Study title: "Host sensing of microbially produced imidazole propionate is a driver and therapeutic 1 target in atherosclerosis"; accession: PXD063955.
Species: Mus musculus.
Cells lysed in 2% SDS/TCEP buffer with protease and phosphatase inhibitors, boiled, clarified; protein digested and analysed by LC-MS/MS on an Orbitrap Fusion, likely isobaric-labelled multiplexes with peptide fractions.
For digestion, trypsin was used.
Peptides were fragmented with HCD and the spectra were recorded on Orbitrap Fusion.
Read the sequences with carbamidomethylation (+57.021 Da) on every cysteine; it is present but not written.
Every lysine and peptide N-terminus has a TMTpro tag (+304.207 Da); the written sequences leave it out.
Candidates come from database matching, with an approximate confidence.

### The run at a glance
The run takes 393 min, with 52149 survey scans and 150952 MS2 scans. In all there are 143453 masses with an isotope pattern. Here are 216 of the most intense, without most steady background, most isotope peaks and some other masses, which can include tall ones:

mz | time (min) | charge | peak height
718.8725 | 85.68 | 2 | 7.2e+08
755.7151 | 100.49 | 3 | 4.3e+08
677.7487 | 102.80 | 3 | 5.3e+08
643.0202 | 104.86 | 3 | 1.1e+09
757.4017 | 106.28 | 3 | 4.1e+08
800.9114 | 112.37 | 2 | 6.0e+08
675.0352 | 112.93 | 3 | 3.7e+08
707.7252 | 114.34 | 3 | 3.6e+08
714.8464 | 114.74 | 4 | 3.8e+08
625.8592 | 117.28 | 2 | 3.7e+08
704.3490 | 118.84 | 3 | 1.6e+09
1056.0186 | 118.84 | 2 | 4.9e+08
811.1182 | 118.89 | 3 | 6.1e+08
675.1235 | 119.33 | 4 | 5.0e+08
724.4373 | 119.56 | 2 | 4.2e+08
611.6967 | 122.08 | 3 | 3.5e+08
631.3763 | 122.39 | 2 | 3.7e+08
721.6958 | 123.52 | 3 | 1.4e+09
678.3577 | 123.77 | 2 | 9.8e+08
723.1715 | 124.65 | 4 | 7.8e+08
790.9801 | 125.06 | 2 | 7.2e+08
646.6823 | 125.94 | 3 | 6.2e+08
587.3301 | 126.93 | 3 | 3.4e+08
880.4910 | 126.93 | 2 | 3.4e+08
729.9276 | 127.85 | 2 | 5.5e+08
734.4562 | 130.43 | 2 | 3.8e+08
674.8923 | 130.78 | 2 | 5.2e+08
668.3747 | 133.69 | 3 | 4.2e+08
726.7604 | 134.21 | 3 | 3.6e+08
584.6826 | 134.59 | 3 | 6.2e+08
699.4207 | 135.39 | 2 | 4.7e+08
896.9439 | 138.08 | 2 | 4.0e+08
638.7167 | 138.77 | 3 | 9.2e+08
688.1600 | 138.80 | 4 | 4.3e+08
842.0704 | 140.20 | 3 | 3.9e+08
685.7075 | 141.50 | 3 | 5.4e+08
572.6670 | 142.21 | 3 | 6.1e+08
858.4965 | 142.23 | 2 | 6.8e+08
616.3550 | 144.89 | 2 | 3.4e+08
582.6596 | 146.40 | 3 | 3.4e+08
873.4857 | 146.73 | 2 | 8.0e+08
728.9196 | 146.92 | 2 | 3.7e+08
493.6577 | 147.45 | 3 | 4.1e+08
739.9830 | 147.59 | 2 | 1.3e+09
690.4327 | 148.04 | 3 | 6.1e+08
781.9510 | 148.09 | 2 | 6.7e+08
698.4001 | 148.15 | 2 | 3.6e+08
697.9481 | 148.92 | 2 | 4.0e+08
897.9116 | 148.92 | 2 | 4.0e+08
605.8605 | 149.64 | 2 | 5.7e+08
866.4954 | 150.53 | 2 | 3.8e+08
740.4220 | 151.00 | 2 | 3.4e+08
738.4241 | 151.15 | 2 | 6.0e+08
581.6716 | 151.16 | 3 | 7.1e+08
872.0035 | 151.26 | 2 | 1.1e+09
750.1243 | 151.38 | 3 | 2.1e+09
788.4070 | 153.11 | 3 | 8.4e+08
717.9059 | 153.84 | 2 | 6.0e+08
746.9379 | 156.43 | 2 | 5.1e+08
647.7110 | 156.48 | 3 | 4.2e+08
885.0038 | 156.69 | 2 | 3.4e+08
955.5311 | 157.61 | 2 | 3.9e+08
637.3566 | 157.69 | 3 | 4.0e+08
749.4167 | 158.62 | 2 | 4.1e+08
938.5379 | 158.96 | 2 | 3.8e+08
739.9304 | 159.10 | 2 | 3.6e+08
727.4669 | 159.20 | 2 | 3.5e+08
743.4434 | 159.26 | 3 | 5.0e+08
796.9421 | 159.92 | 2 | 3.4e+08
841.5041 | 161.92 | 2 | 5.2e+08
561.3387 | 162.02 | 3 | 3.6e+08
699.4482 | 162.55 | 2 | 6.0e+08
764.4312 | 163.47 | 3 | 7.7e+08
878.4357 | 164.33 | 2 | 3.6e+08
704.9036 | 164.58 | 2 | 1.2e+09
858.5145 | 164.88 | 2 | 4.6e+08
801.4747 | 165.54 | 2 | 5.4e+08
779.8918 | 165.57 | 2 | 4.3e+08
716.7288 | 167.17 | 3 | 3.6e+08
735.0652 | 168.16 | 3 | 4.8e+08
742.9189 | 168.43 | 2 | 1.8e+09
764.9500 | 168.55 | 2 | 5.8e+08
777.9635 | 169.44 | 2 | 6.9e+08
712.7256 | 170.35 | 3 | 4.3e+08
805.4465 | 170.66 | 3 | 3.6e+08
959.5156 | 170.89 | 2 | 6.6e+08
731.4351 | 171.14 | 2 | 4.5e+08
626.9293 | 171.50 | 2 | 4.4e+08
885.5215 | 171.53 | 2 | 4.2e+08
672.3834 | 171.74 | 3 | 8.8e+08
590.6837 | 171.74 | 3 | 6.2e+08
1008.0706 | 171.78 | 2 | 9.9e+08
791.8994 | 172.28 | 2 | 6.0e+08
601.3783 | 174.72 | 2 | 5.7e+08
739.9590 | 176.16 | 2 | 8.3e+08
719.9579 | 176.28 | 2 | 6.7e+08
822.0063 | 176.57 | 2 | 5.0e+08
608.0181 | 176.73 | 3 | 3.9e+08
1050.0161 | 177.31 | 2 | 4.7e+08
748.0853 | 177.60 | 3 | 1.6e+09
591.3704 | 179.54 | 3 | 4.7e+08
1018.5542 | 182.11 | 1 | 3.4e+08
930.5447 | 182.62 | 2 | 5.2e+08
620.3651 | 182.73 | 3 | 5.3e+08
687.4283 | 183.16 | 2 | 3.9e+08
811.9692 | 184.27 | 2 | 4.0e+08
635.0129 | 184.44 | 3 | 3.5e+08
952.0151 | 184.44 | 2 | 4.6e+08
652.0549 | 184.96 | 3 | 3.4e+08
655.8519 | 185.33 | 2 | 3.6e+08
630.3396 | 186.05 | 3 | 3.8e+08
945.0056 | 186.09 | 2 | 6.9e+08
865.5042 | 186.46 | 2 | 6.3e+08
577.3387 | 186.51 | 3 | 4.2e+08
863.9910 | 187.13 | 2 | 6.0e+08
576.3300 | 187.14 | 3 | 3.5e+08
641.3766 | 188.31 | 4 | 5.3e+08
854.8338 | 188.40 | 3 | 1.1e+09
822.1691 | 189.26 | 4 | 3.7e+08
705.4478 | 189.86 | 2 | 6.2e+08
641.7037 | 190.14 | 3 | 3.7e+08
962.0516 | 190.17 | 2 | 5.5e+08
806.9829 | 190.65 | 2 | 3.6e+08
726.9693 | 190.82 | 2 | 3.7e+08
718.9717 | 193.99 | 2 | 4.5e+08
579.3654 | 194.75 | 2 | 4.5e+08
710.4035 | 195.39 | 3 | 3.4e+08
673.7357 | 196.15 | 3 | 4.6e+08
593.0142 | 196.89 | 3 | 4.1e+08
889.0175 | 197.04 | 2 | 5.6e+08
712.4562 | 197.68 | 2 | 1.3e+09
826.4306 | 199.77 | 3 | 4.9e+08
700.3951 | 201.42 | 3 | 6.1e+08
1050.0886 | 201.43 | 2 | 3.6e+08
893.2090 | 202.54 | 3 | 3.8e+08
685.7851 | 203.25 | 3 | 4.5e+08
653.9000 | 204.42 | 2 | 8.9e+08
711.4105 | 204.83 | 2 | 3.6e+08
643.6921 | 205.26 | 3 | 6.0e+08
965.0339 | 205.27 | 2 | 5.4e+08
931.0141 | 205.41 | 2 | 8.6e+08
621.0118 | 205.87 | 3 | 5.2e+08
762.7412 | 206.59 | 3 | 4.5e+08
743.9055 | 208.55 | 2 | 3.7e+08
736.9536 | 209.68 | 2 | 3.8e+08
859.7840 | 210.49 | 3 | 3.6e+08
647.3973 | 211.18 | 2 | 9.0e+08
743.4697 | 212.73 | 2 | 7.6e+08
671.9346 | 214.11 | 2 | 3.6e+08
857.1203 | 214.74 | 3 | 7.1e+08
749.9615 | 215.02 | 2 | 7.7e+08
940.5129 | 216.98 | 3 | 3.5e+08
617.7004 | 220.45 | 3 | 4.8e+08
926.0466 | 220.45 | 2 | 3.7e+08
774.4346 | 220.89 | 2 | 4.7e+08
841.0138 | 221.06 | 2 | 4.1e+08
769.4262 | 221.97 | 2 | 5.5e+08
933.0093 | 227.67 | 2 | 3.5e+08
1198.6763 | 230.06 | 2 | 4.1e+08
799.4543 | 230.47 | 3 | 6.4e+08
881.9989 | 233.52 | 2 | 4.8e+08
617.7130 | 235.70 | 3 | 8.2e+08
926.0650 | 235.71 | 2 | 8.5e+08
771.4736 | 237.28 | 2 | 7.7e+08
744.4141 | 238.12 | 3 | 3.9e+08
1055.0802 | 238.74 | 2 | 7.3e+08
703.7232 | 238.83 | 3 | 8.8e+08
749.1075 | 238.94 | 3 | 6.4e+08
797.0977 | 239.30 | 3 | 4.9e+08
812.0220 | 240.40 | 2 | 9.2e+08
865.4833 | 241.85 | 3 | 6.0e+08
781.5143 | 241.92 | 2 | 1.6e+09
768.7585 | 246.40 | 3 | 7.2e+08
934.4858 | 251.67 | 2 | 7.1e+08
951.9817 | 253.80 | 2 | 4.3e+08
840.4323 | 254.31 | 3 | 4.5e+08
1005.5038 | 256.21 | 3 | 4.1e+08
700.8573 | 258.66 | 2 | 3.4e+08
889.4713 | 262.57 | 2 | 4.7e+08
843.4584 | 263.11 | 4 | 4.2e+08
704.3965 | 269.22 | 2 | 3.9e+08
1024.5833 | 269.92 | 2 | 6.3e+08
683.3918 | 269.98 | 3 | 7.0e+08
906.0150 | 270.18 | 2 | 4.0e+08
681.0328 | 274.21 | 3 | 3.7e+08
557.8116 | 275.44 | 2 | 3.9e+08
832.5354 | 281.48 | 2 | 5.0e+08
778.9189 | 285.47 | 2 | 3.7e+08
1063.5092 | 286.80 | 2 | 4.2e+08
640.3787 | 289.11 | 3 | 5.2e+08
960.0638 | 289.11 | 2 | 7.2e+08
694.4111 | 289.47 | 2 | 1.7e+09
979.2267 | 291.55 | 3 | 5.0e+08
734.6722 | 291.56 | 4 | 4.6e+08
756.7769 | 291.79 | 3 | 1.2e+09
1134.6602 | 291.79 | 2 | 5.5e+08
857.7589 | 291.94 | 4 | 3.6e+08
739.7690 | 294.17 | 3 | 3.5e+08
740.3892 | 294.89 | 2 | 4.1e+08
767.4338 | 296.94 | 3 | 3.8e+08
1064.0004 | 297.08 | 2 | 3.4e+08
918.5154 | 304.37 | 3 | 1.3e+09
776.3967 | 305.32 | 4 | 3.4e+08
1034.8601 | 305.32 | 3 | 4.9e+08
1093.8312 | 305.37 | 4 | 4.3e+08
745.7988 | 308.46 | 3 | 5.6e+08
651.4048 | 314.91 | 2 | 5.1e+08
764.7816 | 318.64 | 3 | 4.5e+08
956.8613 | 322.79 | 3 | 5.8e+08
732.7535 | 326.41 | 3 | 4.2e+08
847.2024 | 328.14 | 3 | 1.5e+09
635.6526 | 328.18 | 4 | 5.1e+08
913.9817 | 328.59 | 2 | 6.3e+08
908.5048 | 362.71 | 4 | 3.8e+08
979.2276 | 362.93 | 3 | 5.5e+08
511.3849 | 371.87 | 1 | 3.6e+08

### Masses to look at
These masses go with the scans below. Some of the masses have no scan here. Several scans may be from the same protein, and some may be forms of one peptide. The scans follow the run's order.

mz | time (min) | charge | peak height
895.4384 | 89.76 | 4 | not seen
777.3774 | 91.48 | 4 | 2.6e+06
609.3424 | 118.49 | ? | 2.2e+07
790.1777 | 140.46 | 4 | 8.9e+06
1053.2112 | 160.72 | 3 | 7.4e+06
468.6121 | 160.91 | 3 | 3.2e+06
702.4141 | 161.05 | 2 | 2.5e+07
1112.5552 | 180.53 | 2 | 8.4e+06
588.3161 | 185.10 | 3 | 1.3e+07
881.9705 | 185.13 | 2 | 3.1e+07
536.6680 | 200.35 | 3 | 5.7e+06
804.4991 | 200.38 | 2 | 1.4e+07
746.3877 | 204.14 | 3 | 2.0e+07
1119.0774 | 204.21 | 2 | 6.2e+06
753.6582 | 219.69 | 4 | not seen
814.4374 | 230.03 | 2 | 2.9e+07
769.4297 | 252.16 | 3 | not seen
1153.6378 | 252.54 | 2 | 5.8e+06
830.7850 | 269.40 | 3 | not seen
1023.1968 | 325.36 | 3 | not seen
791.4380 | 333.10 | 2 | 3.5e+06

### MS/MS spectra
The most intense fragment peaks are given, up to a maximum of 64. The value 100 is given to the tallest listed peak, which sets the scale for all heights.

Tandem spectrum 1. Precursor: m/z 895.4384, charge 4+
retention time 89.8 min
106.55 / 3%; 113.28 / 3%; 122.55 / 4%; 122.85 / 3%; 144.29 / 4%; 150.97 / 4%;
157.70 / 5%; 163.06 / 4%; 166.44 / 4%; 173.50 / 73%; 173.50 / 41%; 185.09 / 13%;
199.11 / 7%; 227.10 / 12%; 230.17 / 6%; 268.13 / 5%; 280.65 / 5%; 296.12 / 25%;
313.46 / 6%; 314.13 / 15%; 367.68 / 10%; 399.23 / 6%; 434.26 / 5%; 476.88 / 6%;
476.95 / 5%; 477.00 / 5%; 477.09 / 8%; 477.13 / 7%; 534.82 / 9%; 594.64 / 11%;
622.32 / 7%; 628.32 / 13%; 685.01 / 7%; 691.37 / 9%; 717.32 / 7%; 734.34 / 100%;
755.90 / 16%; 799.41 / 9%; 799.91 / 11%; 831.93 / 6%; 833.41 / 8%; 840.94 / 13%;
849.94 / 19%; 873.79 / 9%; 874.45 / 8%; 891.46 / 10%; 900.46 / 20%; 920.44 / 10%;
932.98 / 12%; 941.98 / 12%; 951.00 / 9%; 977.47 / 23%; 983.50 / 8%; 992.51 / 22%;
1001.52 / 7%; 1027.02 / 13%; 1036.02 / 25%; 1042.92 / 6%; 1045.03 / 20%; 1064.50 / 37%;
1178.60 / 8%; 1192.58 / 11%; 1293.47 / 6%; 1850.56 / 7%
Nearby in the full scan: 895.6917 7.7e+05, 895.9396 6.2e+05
Fragment assignments: y8 at 734.34, y8(2+) at 367.68, y9 +V at 833.41, y10 +S at 920.44, y11 +G at 977.47, y12 +S at 1064.50, b1 +E at 434.26, b4(2+) +DKS at 534.82, b7(2+) +PSE at 691.37, b8(2+) +E at 755.90, b9(2+) +S at 799.41, b10(2+) +T at 849.94, b11(2+) +T at 900.46, b12(2+) +T at 951.00, b13(2+) +T at 1001.52, b14(2+) +S at 1045.03, y8-NH3 at 717.32, b10-H2O(2+) at 840.94, b11-H2O(2+) at 891.46, b12-H2O(2+) at 941.98, b13-H2O(2+) at 992.51, b14-H2O(2+) at 1036.02, b17-H2O(2+) at 1192.58, int SP at 185.09, int PE-CO at 199.11, int PE at 227.10, int PSE-H2O at 296.12, int PSE at 314.13, b9(2+) 13C at 799.91
Ranked matches:
#1 EDKSPSEESTTTTSPESISGSVPSSGSSGR: 0.99
Protein: UV excision repair protein RAD23 homolog A (Rad23a, P54726)

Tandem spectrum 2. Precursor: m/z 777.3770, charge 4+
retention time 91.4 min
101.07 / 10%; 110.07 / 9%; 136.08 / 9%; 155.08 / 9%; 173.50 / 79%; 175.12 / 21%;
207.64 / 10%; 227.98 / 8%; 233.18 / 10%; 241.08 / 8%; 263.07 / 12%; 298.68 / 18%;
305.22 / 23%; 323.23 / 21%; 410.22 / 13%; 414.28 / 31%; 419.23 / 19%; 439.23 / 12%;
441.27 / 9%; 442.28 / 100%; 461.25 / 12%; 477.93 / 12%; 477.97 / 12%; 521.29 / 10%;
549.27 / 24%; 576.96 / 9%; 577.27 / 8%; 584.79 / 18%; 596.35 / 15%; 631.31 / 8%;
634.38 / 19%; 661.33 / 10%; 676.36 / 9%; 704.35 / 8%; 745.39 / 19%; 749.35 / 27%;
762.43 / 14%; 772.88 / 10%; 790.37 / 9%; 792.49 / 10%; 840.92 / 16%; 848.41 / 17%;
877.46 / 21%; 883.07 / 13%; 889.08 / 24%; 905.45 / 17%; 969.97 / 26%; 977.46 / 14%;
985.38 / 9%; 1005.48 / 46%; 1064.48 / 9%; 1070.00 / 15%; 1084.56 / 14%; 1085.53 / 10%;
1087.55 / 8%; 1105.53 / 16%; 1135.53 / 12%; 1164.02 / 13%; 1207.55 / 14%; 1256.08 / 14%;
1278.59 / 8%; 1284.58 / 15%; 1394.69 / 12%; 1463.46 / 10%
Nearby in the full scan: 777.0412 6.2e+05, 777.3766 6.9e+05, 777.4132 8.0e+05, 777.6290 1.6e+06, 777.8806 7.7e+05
Fragment assignments: y1 +R at 175.12, y4 +AQS at 461.25, y6 +AE at 661.33, y7 +E at 790.37, y9(2+) +KE at 676.36, y12(2+) +EAE at 840.92, y13(2+) +E at 905.45, y14(2+) +E at 969.97, y15(2+) +A at 1005.48, y16(2+) +E at 1070.00, y17(2+) +M at 1135.53, y19(2+) +SG at 1207.55, y20(2+) +P at 1256.08, y21(2+) +G at 1284.58, y22(3+) +P at 889.08, b1 +H at 442.28, b3 +PG at 596.35, b3(2+) at 298.68, b6(2+) +PSG at 419.23, b8(2+) +ME at 549.27, b9(2+) +A at 584.79, b6-H2O(2+) at 410.22, b15-H2O(2+) at 1085.53, a1 at 414.28, p-H2O(4+) at 772.88, int PG at 155.08, int EAEK at 762.43, Imm-Q at 101.07, Imm-H at 110.07, whole tag at 305.22
Ranked matches:
#1 HPGPSGMEAEEEAEKEEAEAQSR: 0.99
Protein: Phostensin (Ppp1r18, Q8BQ30)

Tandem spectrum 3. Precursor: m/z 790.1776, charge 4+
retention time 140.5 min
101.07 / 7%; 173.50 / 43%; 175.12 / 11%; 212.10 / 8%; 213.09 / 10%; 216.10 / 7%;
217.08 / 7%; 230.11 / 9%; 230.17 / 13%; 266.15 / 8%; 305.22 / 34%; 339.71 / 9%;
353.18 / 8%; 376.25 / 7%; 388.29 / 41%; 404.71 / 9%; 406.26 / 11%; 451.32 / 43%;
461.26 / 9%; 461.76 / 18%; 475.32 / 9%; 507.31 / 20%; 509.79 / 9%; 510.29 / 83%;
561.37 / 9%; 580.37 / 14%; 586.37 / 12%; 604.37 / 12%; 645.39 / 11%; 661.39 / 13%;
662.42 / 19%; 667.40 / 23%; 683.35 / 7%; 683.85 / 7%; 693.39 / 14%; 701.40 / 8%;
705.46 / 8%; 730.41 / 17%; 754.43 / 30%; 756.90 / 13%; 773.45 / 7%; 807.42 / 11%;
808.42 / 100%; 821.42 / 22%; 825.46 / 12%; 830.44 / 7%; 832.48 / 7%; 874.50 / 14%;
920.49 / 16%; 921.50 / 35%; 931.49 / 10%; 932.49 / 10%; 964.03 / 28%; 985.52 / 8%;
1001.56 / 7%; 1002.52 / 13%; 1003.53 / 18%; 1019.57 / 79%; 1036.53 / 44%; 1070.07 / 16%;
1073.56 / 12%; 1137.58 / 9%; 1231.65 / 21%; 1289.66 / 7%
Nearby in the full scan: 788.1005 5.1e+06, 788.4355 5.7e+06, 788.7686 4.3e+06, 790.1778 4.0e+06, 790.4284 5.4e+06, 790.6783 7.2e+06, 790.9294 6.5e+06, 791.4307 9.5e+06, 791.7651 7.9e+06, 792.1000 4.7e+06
Fragment assignments: y1 +K at 451.32, y2 +E at 580.37, y3 +S at 667.40, y4 +S at 754.43, y5 +A at 825.46, y6(2+) +P at 461.76, y7 +P at 1019.57, y7(2+) at 510.29, y9 +PD at 1231.65, y10(2+) +K at 832.48, b1 +T at 406.26, b2 +T at 507.31, b3 +W at 693.39, b4 +D at 808.42, b5 +I at 921.50, b6 +D at 1036.53, b7 +T at 1137.58, b11(2+) at 964.03, b13(2+) +PD at 1070.07, y7-H2O at 1001.56, int TQ-H2O at 212.10, int PD at 213.09, int DT at 217.08, int TQ at 230.11, int PPA at 266.15, int PPAS at 353.18, int QK at 561.37, int KPD at 645.39, int TQK at 662.42, int QKPD at 773.45, Imm-Q at 101.07, whole tag at 305.22
Ranked matches:
#1 TTWDIDTQTQKPDPPASSEK: 0.99
Protein: Phostensin (Ppp1r18, Q8BQ30)

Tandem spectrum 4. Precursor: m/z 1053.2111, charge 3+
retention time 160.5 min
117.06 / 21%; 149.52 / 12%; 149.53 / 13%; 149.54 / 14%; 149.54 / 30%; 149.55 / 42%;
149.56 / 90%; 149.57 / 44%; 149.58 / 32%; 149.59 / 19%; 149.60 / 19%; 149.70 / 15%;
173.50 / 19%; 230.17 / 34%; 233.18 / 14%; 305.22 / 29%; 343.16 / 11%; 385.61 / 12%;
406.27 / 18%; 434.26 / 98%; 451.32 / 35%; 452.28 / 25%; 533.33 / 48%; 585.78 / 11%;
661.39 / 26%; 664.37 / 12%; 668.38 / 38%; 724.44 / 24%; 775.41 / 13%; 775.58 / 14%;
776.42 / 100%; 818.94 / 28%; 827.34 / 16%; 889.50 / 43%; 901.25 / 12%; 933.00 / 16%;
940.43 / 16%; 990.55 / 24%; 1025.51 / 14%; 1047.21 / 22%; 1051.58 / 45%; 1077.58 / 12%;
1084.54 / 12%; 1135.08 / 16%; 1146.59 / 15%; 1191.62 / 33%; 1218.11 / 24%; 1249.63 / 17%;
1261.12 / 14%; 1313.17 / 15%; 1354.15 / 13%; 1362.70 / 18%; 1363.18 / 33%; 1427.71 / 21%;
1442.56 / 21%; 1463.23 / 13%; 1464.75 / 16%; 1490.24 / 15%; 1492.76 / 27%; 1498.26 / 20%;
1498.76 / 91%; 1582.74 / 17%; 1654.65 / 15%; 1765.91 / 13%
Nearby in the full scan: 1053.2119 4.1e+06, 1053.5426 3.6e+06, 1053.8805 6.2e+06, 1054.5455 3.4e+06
Fragment assignments: y1 +K at 451.32, y3 +SW at 724.44, y6 +PTE at 1051.58, y8(2+) +QR at 668.38, y11(2+) +TAE at 818.94, y12 +E at 1765.91, y13(2+) +V at 933.00, y16(2+) +SSE at 1084.54, y17(2+) +T at 1135.08, y18(2+) +I at 1191.62, y20(2+) +QD at 1313.17, y21(2+) +V at 1362.70, b1 +E at 434.26, b2 +V at 533.33, b3 +Q at 661.39, b4 +D at 776.42, b5 +I at 889.50, b6 +T at 990.55, b7 +S at 1077.58, b20(2+) at 1261.12, b21(2+) +W at 1354.15, a1 at 406.27, p-H2O(3+) at 1047.21, whole tag at 305.22
Ranked matches:
#1 EVQDITSSEVETAEQRPTESWK: 0.99
Protein: Phostensin (Ppp1r18, Q8BQ30)

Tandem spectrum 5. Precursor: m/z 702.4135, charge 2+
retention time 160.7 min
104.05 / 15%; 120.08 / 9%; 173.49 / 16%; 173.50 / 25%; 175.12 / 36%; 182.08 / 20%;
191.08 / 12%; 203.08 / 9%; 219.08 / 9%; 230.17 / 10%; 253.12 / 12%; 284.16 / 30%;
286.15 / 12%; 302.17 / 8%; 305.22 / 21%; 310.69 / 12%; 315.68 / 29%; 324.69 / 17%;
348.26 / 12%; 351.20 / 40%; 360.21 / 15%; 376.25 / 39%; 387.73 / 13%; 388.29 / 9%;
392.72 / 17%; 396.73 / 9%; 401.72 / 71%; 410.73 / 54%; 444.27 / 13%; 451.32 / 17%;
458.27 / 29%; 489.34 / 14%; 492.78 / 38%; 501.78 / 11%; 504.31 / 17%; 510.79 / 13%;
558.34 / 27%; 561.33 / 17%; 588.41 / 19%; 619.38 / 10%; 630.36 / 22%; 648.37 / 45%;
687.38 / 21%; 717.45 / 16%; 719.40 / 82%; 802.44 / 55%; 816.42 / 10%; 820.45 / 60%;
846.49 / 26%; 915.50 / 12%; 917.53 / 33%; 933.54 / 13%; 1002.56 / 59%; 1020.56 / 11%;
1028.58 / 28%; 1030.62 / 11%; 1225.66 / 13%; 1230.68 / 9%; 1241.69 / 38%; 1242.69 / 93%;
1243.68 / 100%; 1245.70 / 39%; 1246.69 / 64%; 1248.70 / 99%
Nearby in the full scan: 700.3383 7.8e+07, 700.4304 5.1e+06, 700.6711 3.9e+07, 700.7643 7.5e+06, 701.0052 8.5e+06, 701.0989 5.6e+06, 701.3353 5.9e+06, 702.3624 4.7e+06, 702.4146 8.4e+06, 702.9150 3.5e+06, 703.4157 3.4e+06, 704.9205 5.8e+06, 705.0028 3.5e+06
Fragment assignments: y1 +R at 175.12, y5 at 558.34, y6 +E at 687.38, y7 +E at 816.42, y8 +V at 915.50, y9 +L at 1028.58, b1 +A at 376.25, b2 +L at 489.34, b3 +V at 588.41, b4 +E at 717.45, b5 +E at 846.49, b6 +A at 917.53, b7 +L at 1030.62, y2-NH3 at 286.15, a1 at 348.26, whole tag at 305.22
Ranked matches:
#1 ALVEEALAQR: 0.99
Protein: MYG1 exonuclease (Myg1, Q9JK81)

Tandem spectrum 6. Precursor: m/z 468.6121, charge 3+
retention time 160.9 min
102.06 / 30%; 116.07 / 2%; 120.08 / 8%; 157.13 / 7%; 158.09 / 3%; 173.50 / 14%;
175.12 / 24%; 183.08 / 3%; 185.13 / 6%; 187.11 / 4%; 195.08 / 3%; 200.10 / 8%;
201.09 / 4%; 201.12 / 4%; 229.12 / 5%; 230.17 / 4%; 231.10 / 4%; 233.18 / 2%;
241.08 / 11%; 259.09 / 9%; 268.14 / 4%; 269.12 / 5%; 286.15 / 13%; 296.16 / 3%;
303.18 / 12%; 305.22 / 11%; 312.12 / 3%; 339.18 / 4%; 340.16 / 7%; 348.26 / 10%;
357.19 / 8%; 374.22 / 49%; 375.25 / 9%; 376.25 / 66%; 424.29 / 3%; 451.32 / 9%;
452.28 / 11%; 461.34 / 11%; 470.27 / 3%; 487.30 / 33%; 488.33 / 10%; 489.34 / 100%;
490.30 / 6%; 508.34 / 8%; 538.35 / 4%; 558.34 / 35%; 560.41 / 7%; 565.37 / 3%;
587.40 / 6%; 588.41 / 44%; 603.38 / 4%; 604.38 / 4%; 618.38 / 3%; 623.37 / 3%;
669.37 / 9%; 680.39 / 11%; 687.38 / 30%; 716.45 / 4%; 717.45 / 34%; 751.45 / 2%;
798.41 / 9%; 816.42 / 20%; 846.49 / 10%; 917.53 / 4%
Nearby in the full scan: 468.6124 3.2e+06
Same neutral mass as scan 5, in a different charge state and at about the same time. The peaks in common include scan 5's b3, b4, b5, b6, y1, y5, y6 and y7.
Fragment assignments: y1 +R at 175.12, y2 +Q at 303.18, y3 +A at 374.22, y4 +L at 487.30, y5 +A at 558.34, y6 +E at 687.38, y7 +E at 816.42, b1 +A at 376.25, b2 +L at 489.34, b3 +V at 588.41, b4 +E at 717.45, b5 +E at 846.49, b6 +A at 917.53, y1-NH3 at 158.09, y2-NH3 at 286.15, y3-NH3 at 357.19, y4-NH3 at 470.27, y6-H2O at 669.37, y7-H2O at 798.41, a1 at 348.26, a2 at 461.34, a3 at 560.41, int AL-CO at 157.13, int EA-H2O at 183.08, int AL at 185.13, int AQ at 200.10, int EA at 201.09, int VE-CO at 201.12, int VE at 229.12, int EE-CO at 231.10, int EE-H2O at 241.08, int EE at 259.09, Imm-E at 102.06, whole tag at 305.22
Ranked matches:
#1 ALVEEALAQR: 0.99
Protein: MYG1 exonuclease (Myg1, Q9JK81)

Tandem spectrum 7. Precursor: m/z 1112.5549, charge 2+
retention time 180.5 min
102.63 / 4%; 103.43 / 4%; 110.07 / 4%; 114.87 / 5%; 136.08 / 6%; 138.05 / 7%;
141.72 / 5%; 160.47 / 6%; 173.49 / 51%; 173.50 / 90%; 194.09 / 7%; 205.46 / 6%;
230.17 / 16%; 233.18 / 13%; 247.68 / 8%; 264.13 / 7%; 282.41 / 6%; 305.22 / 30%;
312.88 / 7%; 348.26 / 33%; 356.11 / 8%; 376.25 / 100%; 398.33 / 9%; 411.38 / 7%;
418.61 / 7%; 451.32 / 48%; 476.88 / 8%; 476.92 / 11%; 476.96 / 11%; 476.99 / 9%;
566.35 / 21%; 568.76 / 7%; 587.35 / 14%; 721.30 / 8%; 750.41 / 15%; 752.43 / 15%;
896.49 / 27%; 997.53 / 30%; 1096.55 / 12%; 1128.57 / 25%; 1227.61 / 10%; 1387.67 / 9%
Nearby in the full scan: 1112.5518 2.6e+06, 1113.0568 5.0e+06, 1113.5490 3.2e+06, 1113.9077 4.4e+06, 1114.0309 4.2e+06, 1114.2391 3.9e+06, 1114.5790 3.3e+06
Fragment assignments: y1 +K at 451.32, y2 +D at 566.35, y3 +W at 752.43, y5 +GS at 896.49, y6 +T at 997.53, y7 +M at 1128.57, y9 +CV at 1387.67, b1 +A at 376.25, b3 +PN at 587.35, b4 +Y at 750.41, b7 +SCV at 1096.55, a1 at 348.26, int PNYSCV at 721.30, Imm-Y at 136.08, whole tag at 305.22
Ranked matches:
#1 APNYSCVMTGSWDK: 0.99
Protein: mRNA export factor (Rae1, Q8C570)

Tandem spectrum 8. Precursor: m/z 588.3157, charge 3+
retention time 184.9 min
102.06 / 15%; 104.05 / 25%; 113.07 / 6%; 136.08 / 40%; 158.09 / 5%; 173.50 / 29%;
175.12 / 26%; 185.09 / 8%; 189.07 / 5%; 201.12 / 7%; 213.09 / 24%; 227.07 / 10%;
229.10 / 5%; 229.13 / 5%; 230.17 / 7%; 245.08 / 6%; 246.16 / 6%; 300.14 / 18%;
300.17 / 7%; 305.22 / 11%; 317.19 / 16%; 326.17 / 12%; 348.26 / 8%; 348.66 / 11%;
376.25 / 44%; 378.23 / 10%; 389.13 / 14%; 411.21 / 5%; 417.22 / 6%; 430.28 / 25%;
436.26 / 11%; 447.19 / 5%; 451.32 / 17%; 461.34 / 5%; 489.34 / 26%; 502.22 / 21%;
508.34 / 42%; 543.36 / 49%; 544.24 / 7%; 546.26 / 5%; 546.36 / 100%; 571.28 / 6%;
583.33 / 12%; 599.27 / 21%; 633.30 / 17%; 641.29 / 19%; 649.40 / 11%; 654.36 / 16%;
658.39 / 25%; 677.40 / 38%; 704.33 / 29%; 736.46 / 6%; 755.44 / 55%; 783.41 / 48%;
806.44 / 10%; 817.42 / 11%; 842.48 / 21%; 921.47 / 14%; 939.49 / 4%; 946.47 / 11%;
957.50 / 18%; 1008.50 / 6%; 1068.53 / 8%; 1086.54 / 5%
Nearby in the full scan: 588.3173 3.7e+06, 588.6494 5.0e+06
Fragment assignments: y1 +R at 175.12, y2 +A at 246.16, y3 +A at 317.19, y4 +L at 430.28, y5 +L at 543.36, y6 +D at 658.39, y7 +P at 755.44, y7(2+) at 378.23, y8 +S at 842.48, y9 +D at 957.50, y10 +E at 1086.54, b1 +A at 376.25, b2 +I at 489.34, b3 +G at 546.36, b4 +M at 677.40, b5 +E at 806.44, b6 +D at 921.47, b7 +S at 1008.50, y1-NH3 at 158.09, y2-NH3 at 229.13, y3-NH3 at 300.17, y9-H2O at 939.49, y10-H2O at 1068.53, a1 at 348.26, a2 at 461.34, a4 at 649.40, int SP at 185.09, int GM at 189.07, int PD at 213.09, int ED-H2O at 227.07, int ED at 245.08, int PDL at 326.17, Imm-E at 102.06, Imm-M at 104.05, whole tag at 305.22
Ranked matches:
#1 AIGMEDSPDLLAAR: 0.99
Protein: Asparagine synthetase [glutamine-hydrolyzing] (Asns, Q61024)

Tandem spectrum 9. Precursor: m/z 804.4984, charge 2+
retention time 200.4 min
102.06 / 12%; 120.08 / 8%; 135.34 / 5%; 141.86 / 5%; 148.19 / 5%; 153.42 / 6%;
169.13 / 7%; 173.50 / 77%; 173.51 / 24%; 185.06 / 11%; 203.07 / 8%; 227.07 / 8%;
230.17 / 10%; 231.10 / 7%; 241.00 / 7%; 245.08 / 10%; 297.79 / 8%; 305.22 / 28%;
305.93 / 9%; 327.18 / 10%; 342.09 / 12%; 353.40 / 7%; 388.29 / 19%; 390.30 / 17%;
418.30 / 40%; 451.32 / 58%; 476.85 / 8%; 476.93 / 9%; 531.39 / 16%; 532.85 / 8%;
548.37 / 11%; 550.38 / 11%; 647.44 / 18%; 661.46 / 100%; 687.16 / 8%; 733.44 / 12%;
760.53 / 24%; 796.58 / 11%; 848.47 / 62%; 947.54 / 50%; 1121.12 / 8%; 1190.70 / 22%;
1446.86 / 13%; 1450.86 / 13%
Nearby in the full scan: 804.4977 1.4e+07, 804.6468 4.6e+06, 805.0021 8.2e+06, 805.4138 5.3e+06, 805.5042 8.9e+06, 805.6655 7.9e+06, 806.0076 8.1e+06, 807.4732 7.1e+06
Fragment assignments: y1 +K at 451.32, y3 +PI at 661.46, y4 +V at 760.53, y8 at 1190.70, b1 +I at 418.30, b2 +L at 531.39, b4 +SD at 733.44, b5 +D at 848.47, b6 +V at 947.54, a1 at 390.30, int SD-H2O at 185.06, int SD at 203.07, whole tag at 305.22
Ranked matches:
#1 ILSDDVPIK: 0.99
Protein: UV excision repair protein RAD23 homolog A (Rad23a, P54726)

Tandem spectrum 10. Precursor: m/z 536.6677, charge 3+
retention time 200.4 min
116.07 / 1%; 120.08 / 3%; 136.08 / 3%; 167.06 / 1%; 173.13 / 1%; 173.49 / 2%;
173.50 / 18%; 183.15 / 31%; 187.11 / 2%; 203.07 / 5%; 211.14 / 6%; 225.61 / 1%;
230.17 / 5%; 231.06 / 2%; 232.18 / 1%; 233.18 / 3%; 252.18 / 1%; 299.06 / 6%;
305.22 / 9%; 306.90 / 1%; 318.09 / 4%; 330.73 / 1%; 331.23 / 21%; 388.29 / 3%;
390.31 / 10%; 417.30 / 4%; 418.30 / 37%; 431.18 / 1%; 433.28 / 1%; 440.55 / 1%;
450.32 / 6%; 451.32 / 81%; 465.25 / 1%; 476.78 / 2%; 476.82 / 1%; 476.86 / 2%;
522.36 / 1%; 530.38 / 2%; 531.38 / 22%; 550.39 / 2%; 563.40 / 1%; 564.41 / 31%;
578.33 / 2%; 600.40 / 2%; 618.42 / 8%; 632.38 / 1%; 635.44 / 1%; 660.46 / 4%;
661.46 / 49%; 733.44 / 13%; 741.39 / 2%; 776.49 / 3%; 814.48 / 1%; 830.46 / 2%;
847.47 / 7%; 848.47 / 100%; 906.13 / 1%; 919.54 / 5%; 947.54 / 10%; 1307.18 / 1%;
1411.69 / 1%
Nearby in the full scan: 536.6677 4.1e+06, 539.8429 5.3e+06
Same neutral mass as scan 9, at another charge and at about the same time. The peaks in common include that scan's b1, b2, b4, b5, b6, y1 and y3.
Fragment assignments: y1 +K at 451.32, y2 +I at 564.41, y3 +P at 661.46, y3(2+) at 331.23, b1 +I at 418.30, b2 +L at 531.38, b3 +S at 618.42, b4 +D at 733.44, b5 +D at 848.47, b6 +V at 947.54, b3-H2O at 600.40, b5-H2O at 830.46, a1 at 390.31, a6 at 919.54, int PI-CO at 183.15, int SD at 203.07, int PI at 211.14, int DD at 231.06, int SDD at 318.09, int LSDD at 431.18, whole tag at 305.22
Ranked matches:
#1 ILSDDVPIK: 0.99
Protein: UV excision repair protein RAD23 homolog A (Rad23a, P54726)

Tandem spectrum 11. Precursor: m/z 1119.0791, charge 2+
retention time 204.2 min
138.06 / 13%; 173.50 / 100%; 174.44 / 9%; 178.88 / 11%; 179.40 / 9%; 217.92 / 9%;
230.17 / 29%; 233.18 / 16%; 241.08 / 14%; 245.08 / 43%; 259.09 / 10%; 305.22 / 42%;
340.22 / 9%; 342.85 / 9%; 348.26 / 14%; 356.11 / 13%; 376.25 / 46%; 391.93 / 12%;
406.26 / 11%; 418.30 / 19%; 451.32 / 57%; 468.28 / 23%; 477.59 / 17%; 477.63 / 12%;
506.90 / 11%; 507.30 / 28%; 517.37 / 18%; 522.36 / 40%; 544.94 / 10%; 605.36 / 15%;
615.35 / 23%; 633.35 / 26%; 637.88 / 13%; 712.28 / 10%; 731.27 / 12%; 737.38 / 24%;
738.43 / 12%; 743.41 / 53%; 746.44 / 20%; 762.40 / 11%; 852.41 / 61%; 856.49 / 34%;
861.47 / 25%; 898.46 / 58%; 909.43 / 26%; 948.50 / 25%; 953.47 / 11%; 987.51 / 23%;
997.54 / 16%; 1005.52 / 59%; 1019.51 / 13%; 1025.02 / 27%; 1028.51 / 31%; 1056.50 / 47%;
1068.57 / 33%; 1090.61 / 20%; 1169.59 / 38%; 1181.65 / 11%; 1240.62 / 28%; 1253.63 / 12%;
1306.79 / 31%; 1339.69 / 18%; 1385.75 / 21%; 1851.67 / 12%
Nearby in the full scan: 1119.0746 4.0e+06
Fragment assignments: y1 +K at 451.32, y2 +A at 522.36, y4 +SE at 738.43, y5 +C at 898.46, y6 +V at 997.54, y7 +A at 1068.57, y8 +L at 1181.65, y10 +GF at 1385.75, b1 +A at 376.25, b2 +M at 507.30, b4 +TE at 737.38, b5 +D at 852.41, b6 +G at 909.43, b7 +F at 1056.50, b8 +L at 1169.59, b9 +A at 1240.62, b10 +V at 1339.69, a1 at 348.26, a7 at 1028.51, whole tag at 305.22
Ranked matches:
#1 AMTEDGFLAVCSEAK: 0.99
Protein: Asparagine synthetase [glutamine-hydrolyzing] (Asns, Q61024)

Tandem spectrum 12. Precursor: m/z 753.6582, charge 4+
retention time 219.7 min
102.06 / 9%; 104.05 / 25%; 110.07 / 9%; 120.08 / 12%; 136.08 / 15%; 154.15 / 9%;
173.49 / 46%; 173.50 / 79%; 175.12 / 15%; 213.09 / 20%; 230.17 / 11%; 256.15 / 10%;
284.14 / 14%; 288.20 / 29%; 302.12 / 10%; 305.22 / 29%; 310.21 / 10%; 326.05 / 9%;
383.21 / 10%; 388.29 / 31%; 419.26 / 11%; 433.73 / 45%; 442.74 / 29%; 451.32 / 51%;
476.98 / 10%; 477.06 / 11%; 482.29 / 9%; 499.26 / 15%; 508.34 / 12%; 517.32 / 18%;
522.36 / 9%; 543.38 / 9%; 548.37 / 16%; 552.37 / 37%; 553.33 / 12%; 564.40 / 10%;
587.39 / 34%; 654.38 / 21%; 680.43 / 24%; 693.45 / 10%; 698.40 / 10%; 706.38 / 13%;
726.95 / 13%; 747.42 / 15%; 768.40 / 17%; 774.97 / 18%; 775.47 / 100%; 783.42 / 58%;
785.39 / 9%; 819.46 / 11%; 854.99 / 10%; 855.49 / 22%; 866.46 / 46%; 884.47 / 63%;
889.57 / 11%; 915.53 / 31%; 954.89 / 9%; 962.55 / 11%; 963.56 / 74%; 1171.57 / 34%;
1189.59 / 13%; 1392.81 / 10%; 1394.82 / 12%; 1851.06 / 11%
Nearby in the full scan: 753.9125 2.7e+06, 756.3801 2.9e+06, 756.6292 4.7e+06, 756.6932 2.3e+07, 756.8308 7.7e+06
Fragment assignments: y1 +K at 451.32, y2 +T at 552.37, y3 +Q at 680.43, y5 +PW at 963.56, y5(2+) at 482.29, y7(2+) +GK at 726.95, y8(2+) +P at 775.47, y8(3+) at 517.32, y9(2+) +C at 855.49, b2 +TF at 553.33, b3 +T at 654.38, b4 +E at 783.42, b5 +T at 884.47, b5-H2O at 866.46, b8-H2O at 1171.57, int PW-CO at 256.15, int PW at 284.14, int PGK at 587.39, int CPGK at 747.42, Imm-E at 102.06, Imm-M at 104.05, Imm-F at 120.08, whole tag at 305.22
Ranked matches:
#1 TFTETMSSLCPGKPWQTK: 0.99
Protein: MYG1 exonuclease (Myg1, Q9JK81)

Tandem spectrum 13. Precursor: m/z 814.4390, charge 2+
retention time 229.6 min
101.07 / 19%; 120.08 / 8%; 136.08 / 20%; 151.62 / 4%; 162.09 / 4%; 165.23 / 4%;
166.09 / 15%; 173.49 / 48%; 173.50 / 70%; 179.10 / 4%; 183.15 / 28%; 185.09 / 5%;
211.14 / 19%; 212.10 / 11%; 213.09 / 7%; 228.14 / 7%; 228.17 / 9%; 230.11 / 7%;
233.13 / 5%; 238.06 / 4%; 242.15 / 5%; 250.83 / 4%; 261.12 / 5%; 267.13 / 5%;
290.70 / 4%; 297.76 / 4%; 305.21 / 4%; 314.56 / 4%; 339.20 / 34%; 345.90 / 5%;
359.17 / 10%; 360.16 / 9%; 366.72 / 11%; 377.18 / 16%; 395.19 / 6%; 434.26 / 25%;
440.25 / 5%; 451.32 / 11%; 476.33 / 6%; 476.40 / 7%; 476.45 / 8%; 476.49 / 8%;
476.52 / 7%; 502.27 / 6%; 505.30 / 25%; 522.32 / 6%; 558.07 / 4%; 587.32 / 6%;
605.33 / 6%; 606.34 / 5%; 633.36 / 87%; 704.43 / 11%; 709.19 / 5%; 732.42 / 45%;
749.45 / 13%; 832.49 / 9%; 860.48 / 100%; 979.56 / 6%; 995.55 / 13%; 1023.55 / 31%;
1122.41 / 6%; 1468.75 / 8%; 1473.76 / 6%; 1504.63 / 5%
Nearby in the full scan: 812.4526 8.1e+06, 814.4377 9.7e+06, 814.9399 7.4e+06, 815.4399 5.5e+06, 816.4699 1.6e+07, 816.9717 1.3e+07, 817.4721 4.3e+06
Fragment assignments: y1 +F at 166.09, y2 +T at 267.13, y3 +Q at 395.19, b1 +E at 434.26, b2 +A at 505.30, b3 +Q at 633.36, b4 +V at 732.42, b5 +Q at 860.48, b6 +Y at 1023.55, y3-H2O at 377.18, y5-H2O at 587.32, a4 at 704.43, a5 at 832.49, a6 at 995.55, int PL-CO at 183.15, int PL at 211.14, int QT-H2O at 212.10, int QV at 228.14, int QT at 230.11, int YP-CO at 233.13, int LQ at 242.15, int YP at 261.12, int PLQ at 339.20, int PLQT at 440.25, int QYPL at 502.27, Imm-Q at 101.07, Imm-F at 120.08, Imm-Y at 136.08, whole tag at 305.21
Ranked matches:
#1 EAQVQYPLQTF: 0.99
Protein: Asparagine synthetase [glutamine-hydrolyzing] (Asns, Q61024)

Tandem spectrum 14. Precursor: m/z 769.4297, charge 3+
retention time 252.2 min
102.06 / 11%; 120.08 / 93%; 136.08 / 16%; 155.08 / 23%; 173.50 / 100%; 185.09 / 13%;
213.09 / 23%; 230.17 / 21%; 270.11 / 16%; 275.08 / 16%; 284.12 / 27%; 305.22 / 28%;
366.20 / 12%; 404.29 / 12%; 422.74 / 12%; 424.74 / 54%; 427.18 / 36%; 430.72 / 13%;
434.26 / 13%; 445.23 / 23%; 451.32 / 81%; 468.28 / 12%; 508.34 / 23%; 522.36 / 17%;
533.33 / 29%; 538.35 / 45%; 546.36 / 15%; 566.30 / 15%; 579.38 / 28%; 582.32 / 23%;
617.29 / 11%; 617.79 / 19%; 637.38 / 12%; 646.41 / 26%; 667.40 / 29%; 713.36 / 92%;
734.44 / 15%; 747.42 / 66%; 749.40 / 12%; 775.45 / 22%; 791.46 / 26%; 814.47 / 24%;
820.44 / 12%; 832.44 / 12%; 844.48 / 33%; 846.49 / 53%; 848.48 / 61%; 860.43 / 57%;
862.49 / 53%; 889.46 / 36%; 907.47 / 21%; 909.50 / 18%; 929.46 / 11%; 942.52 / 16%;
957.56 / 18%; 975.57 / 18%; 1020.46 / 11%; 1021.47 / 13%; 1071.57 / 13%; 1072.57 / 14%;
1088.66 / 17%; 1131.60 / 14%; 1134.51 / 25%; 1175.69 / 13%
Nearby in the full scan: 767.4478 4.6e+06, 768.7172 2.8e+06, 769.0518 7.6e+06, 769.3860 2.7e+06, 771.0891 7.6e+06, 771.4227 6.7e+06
Fragment assignments: y1 +K at 451.32, y2 +Q at 579.38, y5 +PGD at 848.48, y5(2+) at 424.74, y8 +PGE at 1131.60, y8(2+) at 566.30, b1 +E at 434.26, b2 +V at 533.33, b3 +L at 646.41, b4 +E at 775.45, b5 +S at 862.49, b6 +I at 975.57, b7 +L at 1088.66, b8 +S at 1175.69, b5-H2O at 844.48, b6-H2O at 957.56, int PGD at 270.11, int PGE at 284.12, Imm-E at 102.06, whole tag at 305.22
Ranked matches:
#1 EVLESILSPGEPGDQK: 0.99
Protein: Phostensin (Ppp1r18, Q8BQ30)
Apparently also in the isolation window: YGGMFCNVEGAFESK (3+, m/z 768.72): y2 at 538.35, b3 at 582.32, y3 at 667.40, b4 at 713.36, y4 at 814.47, b5 at 860.43, y6 at 942.52, b6 at 1020.46, y7 at 1071.57, b7 at 1134.51

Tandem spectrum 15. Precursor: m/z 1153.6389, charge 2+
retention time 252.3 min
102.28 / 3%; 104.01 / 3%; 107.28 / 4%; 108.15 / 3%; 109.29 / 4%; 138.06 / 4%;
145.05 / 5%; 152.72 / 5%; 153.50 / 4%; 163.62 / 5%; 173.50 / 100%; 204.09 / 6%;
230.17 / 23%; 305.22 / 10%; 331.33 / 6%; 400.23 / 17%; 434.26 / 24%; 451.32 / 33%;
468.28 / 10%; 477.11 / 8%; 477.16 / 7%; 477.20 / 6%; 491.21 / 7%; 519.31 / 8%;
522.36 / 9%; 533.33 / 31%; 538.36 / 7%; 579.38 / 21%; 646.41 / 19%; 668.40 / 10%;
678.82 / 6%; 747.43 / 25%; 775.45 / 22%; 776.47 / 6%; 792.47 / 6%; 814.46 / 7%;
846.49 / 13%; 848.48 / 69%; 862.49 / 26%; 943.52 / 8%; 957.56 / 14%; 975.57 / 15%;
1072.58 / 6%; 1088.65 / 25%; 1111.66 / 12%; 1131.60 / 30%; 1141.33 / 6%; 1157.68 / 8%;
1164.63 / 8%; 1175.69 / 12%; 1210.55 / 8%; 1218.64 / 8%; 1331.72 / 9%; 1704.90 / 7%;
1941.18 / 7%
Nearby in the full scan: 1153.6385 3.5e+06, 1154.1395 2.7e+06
Same neutral mass as scan 14, at another charge and at about the same time. The peaks in common include scan 14's b5, b6, b7, b8, y1, y2, y5 and y8.
Fragment assignments: y1 +K at 451.32, y2 +Q at 579.38, y5 +PGD at 848.48, y8 +PGE at 1131.60, y9 +S at 1218.64, y10 +L at 1331.72, b1 +E at 434.26, b2 +V at 533.33, b3 +L at 646.41, b4 +E at 775.45, b5 +S at 862.49, b6 +I at 975.57, b7 +L at 1088.65, b8 +S at 1175.69, b6-H2O at 957.56, b8-H2O at 1157.68, whole tag at 305.22
Ranked matches:
#1 EVLESILSPGEPGDQK: 0.99
Protein: Phostensin (Ppp1r18, Q8BQ30)

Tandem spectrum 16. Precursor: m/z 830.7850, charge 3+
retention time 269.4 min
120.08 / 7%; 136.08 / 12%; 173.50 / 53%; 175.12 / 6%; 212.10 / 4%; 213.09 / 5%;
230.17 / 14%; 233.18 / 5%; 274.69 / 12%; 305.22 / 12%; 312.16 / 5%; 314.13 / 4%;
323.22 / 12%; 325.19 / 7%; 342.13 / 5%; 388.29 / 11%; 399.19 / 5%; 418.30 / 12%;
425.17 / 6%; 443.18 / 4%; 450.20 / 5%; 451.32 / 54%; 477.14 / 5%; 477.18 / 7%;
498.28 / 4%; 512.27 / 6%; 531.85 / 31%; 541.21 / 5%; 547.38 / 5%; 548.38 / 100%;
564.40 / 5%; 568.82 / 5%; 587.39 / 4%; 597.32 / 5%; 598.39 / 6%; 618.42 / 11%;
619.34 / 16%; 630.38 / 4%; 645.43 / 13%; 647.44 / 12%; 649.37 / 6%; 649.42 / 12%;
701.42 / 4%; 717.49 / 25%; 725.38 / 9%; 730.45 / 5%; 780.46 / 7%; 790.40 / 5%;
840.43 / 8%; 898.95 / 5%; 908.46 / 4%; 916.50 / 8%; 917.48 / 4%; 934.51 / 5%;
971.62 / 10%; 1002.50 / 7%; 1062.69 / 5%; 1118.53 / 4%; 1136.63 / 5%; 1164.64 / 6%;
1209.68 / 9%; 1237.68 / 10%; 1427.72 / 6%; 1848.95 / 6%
Fragment assignments: y1 +K at 451.32, y3 +PT at 649.42, y4 +M at 780.46, b1 +L at 418.30, b3 +PD at 630.38, b4 +A at 701.42, b6 +SQ at 916.50, Imm-F at 120.08, whole tag at 305.22
Ranked matches:
#1 LPDASQCSSFLTVMPTK: 0.55
#2 LPDASQCSSFLTVMTPK: 0.35
Protein: Zinc finger protein 292 (Zfp292, Q9Z2U2), if the peptide is right

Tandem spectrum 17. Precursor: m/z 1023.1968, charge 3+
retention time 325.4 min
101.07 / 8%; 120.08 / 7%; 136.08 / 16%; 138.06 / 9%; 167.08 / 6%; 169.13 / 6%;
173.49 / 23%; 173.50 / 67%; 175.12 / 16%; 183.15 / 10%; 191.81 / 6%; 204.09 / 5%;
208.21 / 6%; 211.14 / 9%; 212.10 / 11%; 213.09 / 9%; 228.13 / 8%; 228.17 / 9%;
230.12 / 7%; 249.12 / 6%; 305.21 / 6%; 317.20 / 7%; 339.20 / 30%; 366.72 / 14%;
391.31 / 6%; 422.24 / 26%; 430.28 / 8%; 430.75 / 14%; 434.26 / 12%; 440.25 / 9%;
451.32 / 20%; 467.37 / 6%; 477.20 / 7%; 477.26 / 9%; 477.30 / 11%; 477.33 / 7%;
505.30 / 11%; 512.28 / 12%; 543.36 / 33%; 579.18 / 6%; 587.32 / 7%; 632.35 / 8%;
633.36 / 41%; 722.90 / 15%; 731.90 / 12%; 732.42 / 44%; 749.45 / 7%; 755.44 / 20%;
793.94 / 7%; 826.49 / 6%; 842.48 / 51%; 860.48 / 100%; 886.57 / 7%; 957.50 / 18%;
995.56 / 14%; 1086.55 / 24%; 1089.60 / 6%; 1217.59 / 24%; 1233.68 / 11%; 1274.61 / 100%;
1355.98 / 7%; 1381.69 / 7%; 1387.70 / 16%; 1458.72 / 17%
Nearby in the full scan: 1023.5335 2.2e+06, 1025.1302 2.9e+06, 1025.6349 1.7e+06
Against scan 8, this peptide measures about 1304.64 Da heavier. Shared peaks include that scan's y1, y3, y4, y5, y7, y8, y9 and y10.
Fragment assignments: y1 +R at 175.12, y3 +AA at 317.20, y4 +L at 430.28, y5 +L at 543.36, y7 +PD at 755.44, y8 +S at 842.48, y9 +D at 957.50, y10 +E at 1086.55, y11 +M at 1217.59, y12 +G at 1274.61, y13 +I at 1387.70, y14 +A at 1458.72, b1 +E at 434.26, b2 +A at 505.30, b3 +Q at 633.36, b4 +V at 732.42, b5 +Q at 860.48, b8 +YPL at 1233.68, a2 at 477.30, int PL-CO at 183.15, int PL at 211.14, int QT-H2O at 212.10, int PD at 213.09, int QV at 228.13, int QT at 230.12, int TF at 249.12, int PLQ at 339.20, int PLQT at 440.25, int PLQTF at 587.32, Imm-Q at 101.07, Imm-F at 120.08, Imm-Y at 136.08, whole tag at 305.21
Ranked matches:
#1 EAQVQYPLQTFAIGMEDSPDLLAAR: 0.99
Protein: Asparagine synthetase [glutamine-hydrolyzing] (Asns, Q61024)

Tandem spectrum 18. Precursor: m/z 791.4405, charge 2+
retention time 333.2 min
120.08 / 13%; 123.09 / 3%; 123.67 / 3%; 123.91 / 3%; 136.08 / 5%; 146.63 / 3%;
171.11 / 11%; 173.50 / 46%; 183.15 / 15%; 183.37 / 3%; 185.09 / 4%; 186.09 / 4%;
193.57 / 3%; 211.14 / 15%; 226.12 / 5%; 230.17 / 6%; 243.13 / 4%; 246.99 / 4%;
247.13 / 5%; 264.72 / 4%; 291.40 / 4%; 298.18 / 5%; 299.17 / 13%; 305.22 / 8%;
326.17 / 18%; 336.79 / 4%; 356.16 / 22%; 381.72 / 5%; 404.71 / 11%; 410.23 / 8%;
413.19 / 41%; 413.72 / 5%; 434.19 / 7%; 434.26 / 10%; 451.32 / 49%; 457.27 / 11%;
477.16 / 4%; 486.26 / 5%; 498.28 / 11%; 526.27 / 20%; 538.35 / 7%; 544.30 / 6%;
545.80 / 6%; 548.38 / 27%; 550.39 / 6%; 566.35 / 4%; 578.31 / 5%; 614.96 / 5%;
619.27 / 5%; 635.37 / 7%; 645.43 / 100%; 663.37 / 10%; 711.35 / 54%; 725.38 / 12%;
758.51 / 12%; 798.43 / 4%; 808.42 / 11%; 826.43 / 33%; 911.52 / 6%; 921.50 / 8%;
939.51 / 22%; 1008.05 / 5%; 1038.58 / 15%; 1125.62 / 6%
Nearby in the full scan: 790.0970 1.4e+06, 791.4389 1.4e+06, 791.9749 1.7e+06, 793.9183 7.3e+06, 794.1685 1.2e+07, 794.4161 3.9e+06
Fragment assignments: y2 +DI at 247.13, y4 +PL at 457.27, y5 +S at 544.30, b1 +E at 434.26, b3 +SG at 578.31, b4 +F at 725.38, b5 +T at 826.43, b6 +I at 939.51, b7 +V at 1038.58, b8 +S at 1125.62, b5-H2O at 808.42, b6-H2O at 921.50, a5 at 798.43, a6 at 911.52, Imm-F at 120.08, whole tag at 305.22
Ranked matches:
#1 ESGFTIVSPLDI: 0.99
Protein: TBC1 domain family member 5 (Tbc1d5, Q80XQ2)

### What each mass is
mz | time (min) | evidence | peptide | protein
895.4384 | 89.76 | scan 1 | EDKSPSEESTTTTSPESISGSVPSSGSSGR | Rad23a
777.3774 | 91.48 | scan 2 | HPGPSGMEAEEEAEKEEAEAQSR | Ppp1r18
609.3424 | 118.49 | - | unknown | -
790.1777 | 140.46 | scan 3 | TTWDIDTQTQKPDPPASSEK | Ppp1r18
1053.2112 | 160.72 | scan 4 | EVQDITSSEVETAEQRPTESWK | Ppp1r18
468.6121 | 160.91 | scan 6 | ALVEEALAQR | Myg1
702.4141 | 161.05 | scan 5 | ALVEEALAQR | Myg1
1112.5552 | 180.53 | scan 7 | APNYSCVMTGSWDK | Rae1
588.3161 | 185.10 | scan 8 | AIGMEDSPDLLAAR | Asns
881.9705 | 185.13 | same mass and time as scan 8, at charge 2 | AIGMEDSPDLLAAR | Asns
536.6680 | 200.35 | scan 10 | ILSDDVPIK | Rad23a
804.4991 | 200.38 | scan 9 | ILSDDVPIK | Rad23a
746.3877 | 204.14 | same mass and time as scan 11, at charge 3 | AMTEDGFLAVCSEAK | Asns
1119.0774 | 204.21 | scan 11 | AMTEDGFLAVCSEAK | Asns
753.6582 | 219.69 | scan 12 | TFTETMSSLCPGKPWQTK | Myg1
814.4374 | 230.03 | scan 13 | EAQVQYPLQTF | Asns
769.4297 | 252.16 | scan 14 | EVLESILSPGEPGDQK | Ppp1r18
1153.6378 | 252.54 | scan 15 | EVLESILSPGEPGDQK | Ppp1r18
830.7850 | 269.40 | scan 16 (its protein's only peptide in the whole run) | LPDASQCSSFLTVMPTK (uncertain) | Zfp292, if the peptide is right (rests on one peptide)
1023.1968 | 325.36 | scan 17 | EAQVQYPLQTFAIGMEDSPDLLAAR | Asns
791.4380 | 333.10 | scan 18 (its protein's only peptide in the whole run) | ESGFTIVSPLDI | Tbc1d5 (rests on one peptide)

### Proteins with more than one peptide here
- Scans 1, 9 and 10: 2 peptides of UV excision repair protein RAD23 homolog A (Rad23a, P54726). These scans cover residues 54-62 and 120-149 of its 363 residues.
- Scans 2, 3, 4, 14 and 15: 4 peptides of Phostensin (Ppp1r18, Q8BQ30). These scans cover residues 217-232, 293-314 and 326-368 of its 594 residues.
- Scans 5, 6 and 12: 2 peptides of MYG1 exonuclease (Myg1, Q9JK81). These scans cover residues 110-127 and 243-252 of its 380 residues.
- Scans 8, 11, 13 and 17: 4 peptides of Asparagine synthetase [glutamine-hydrolyzing] (Asns, Q61024). These scans cover residues 148-162 and 276-300 of its 561 residues.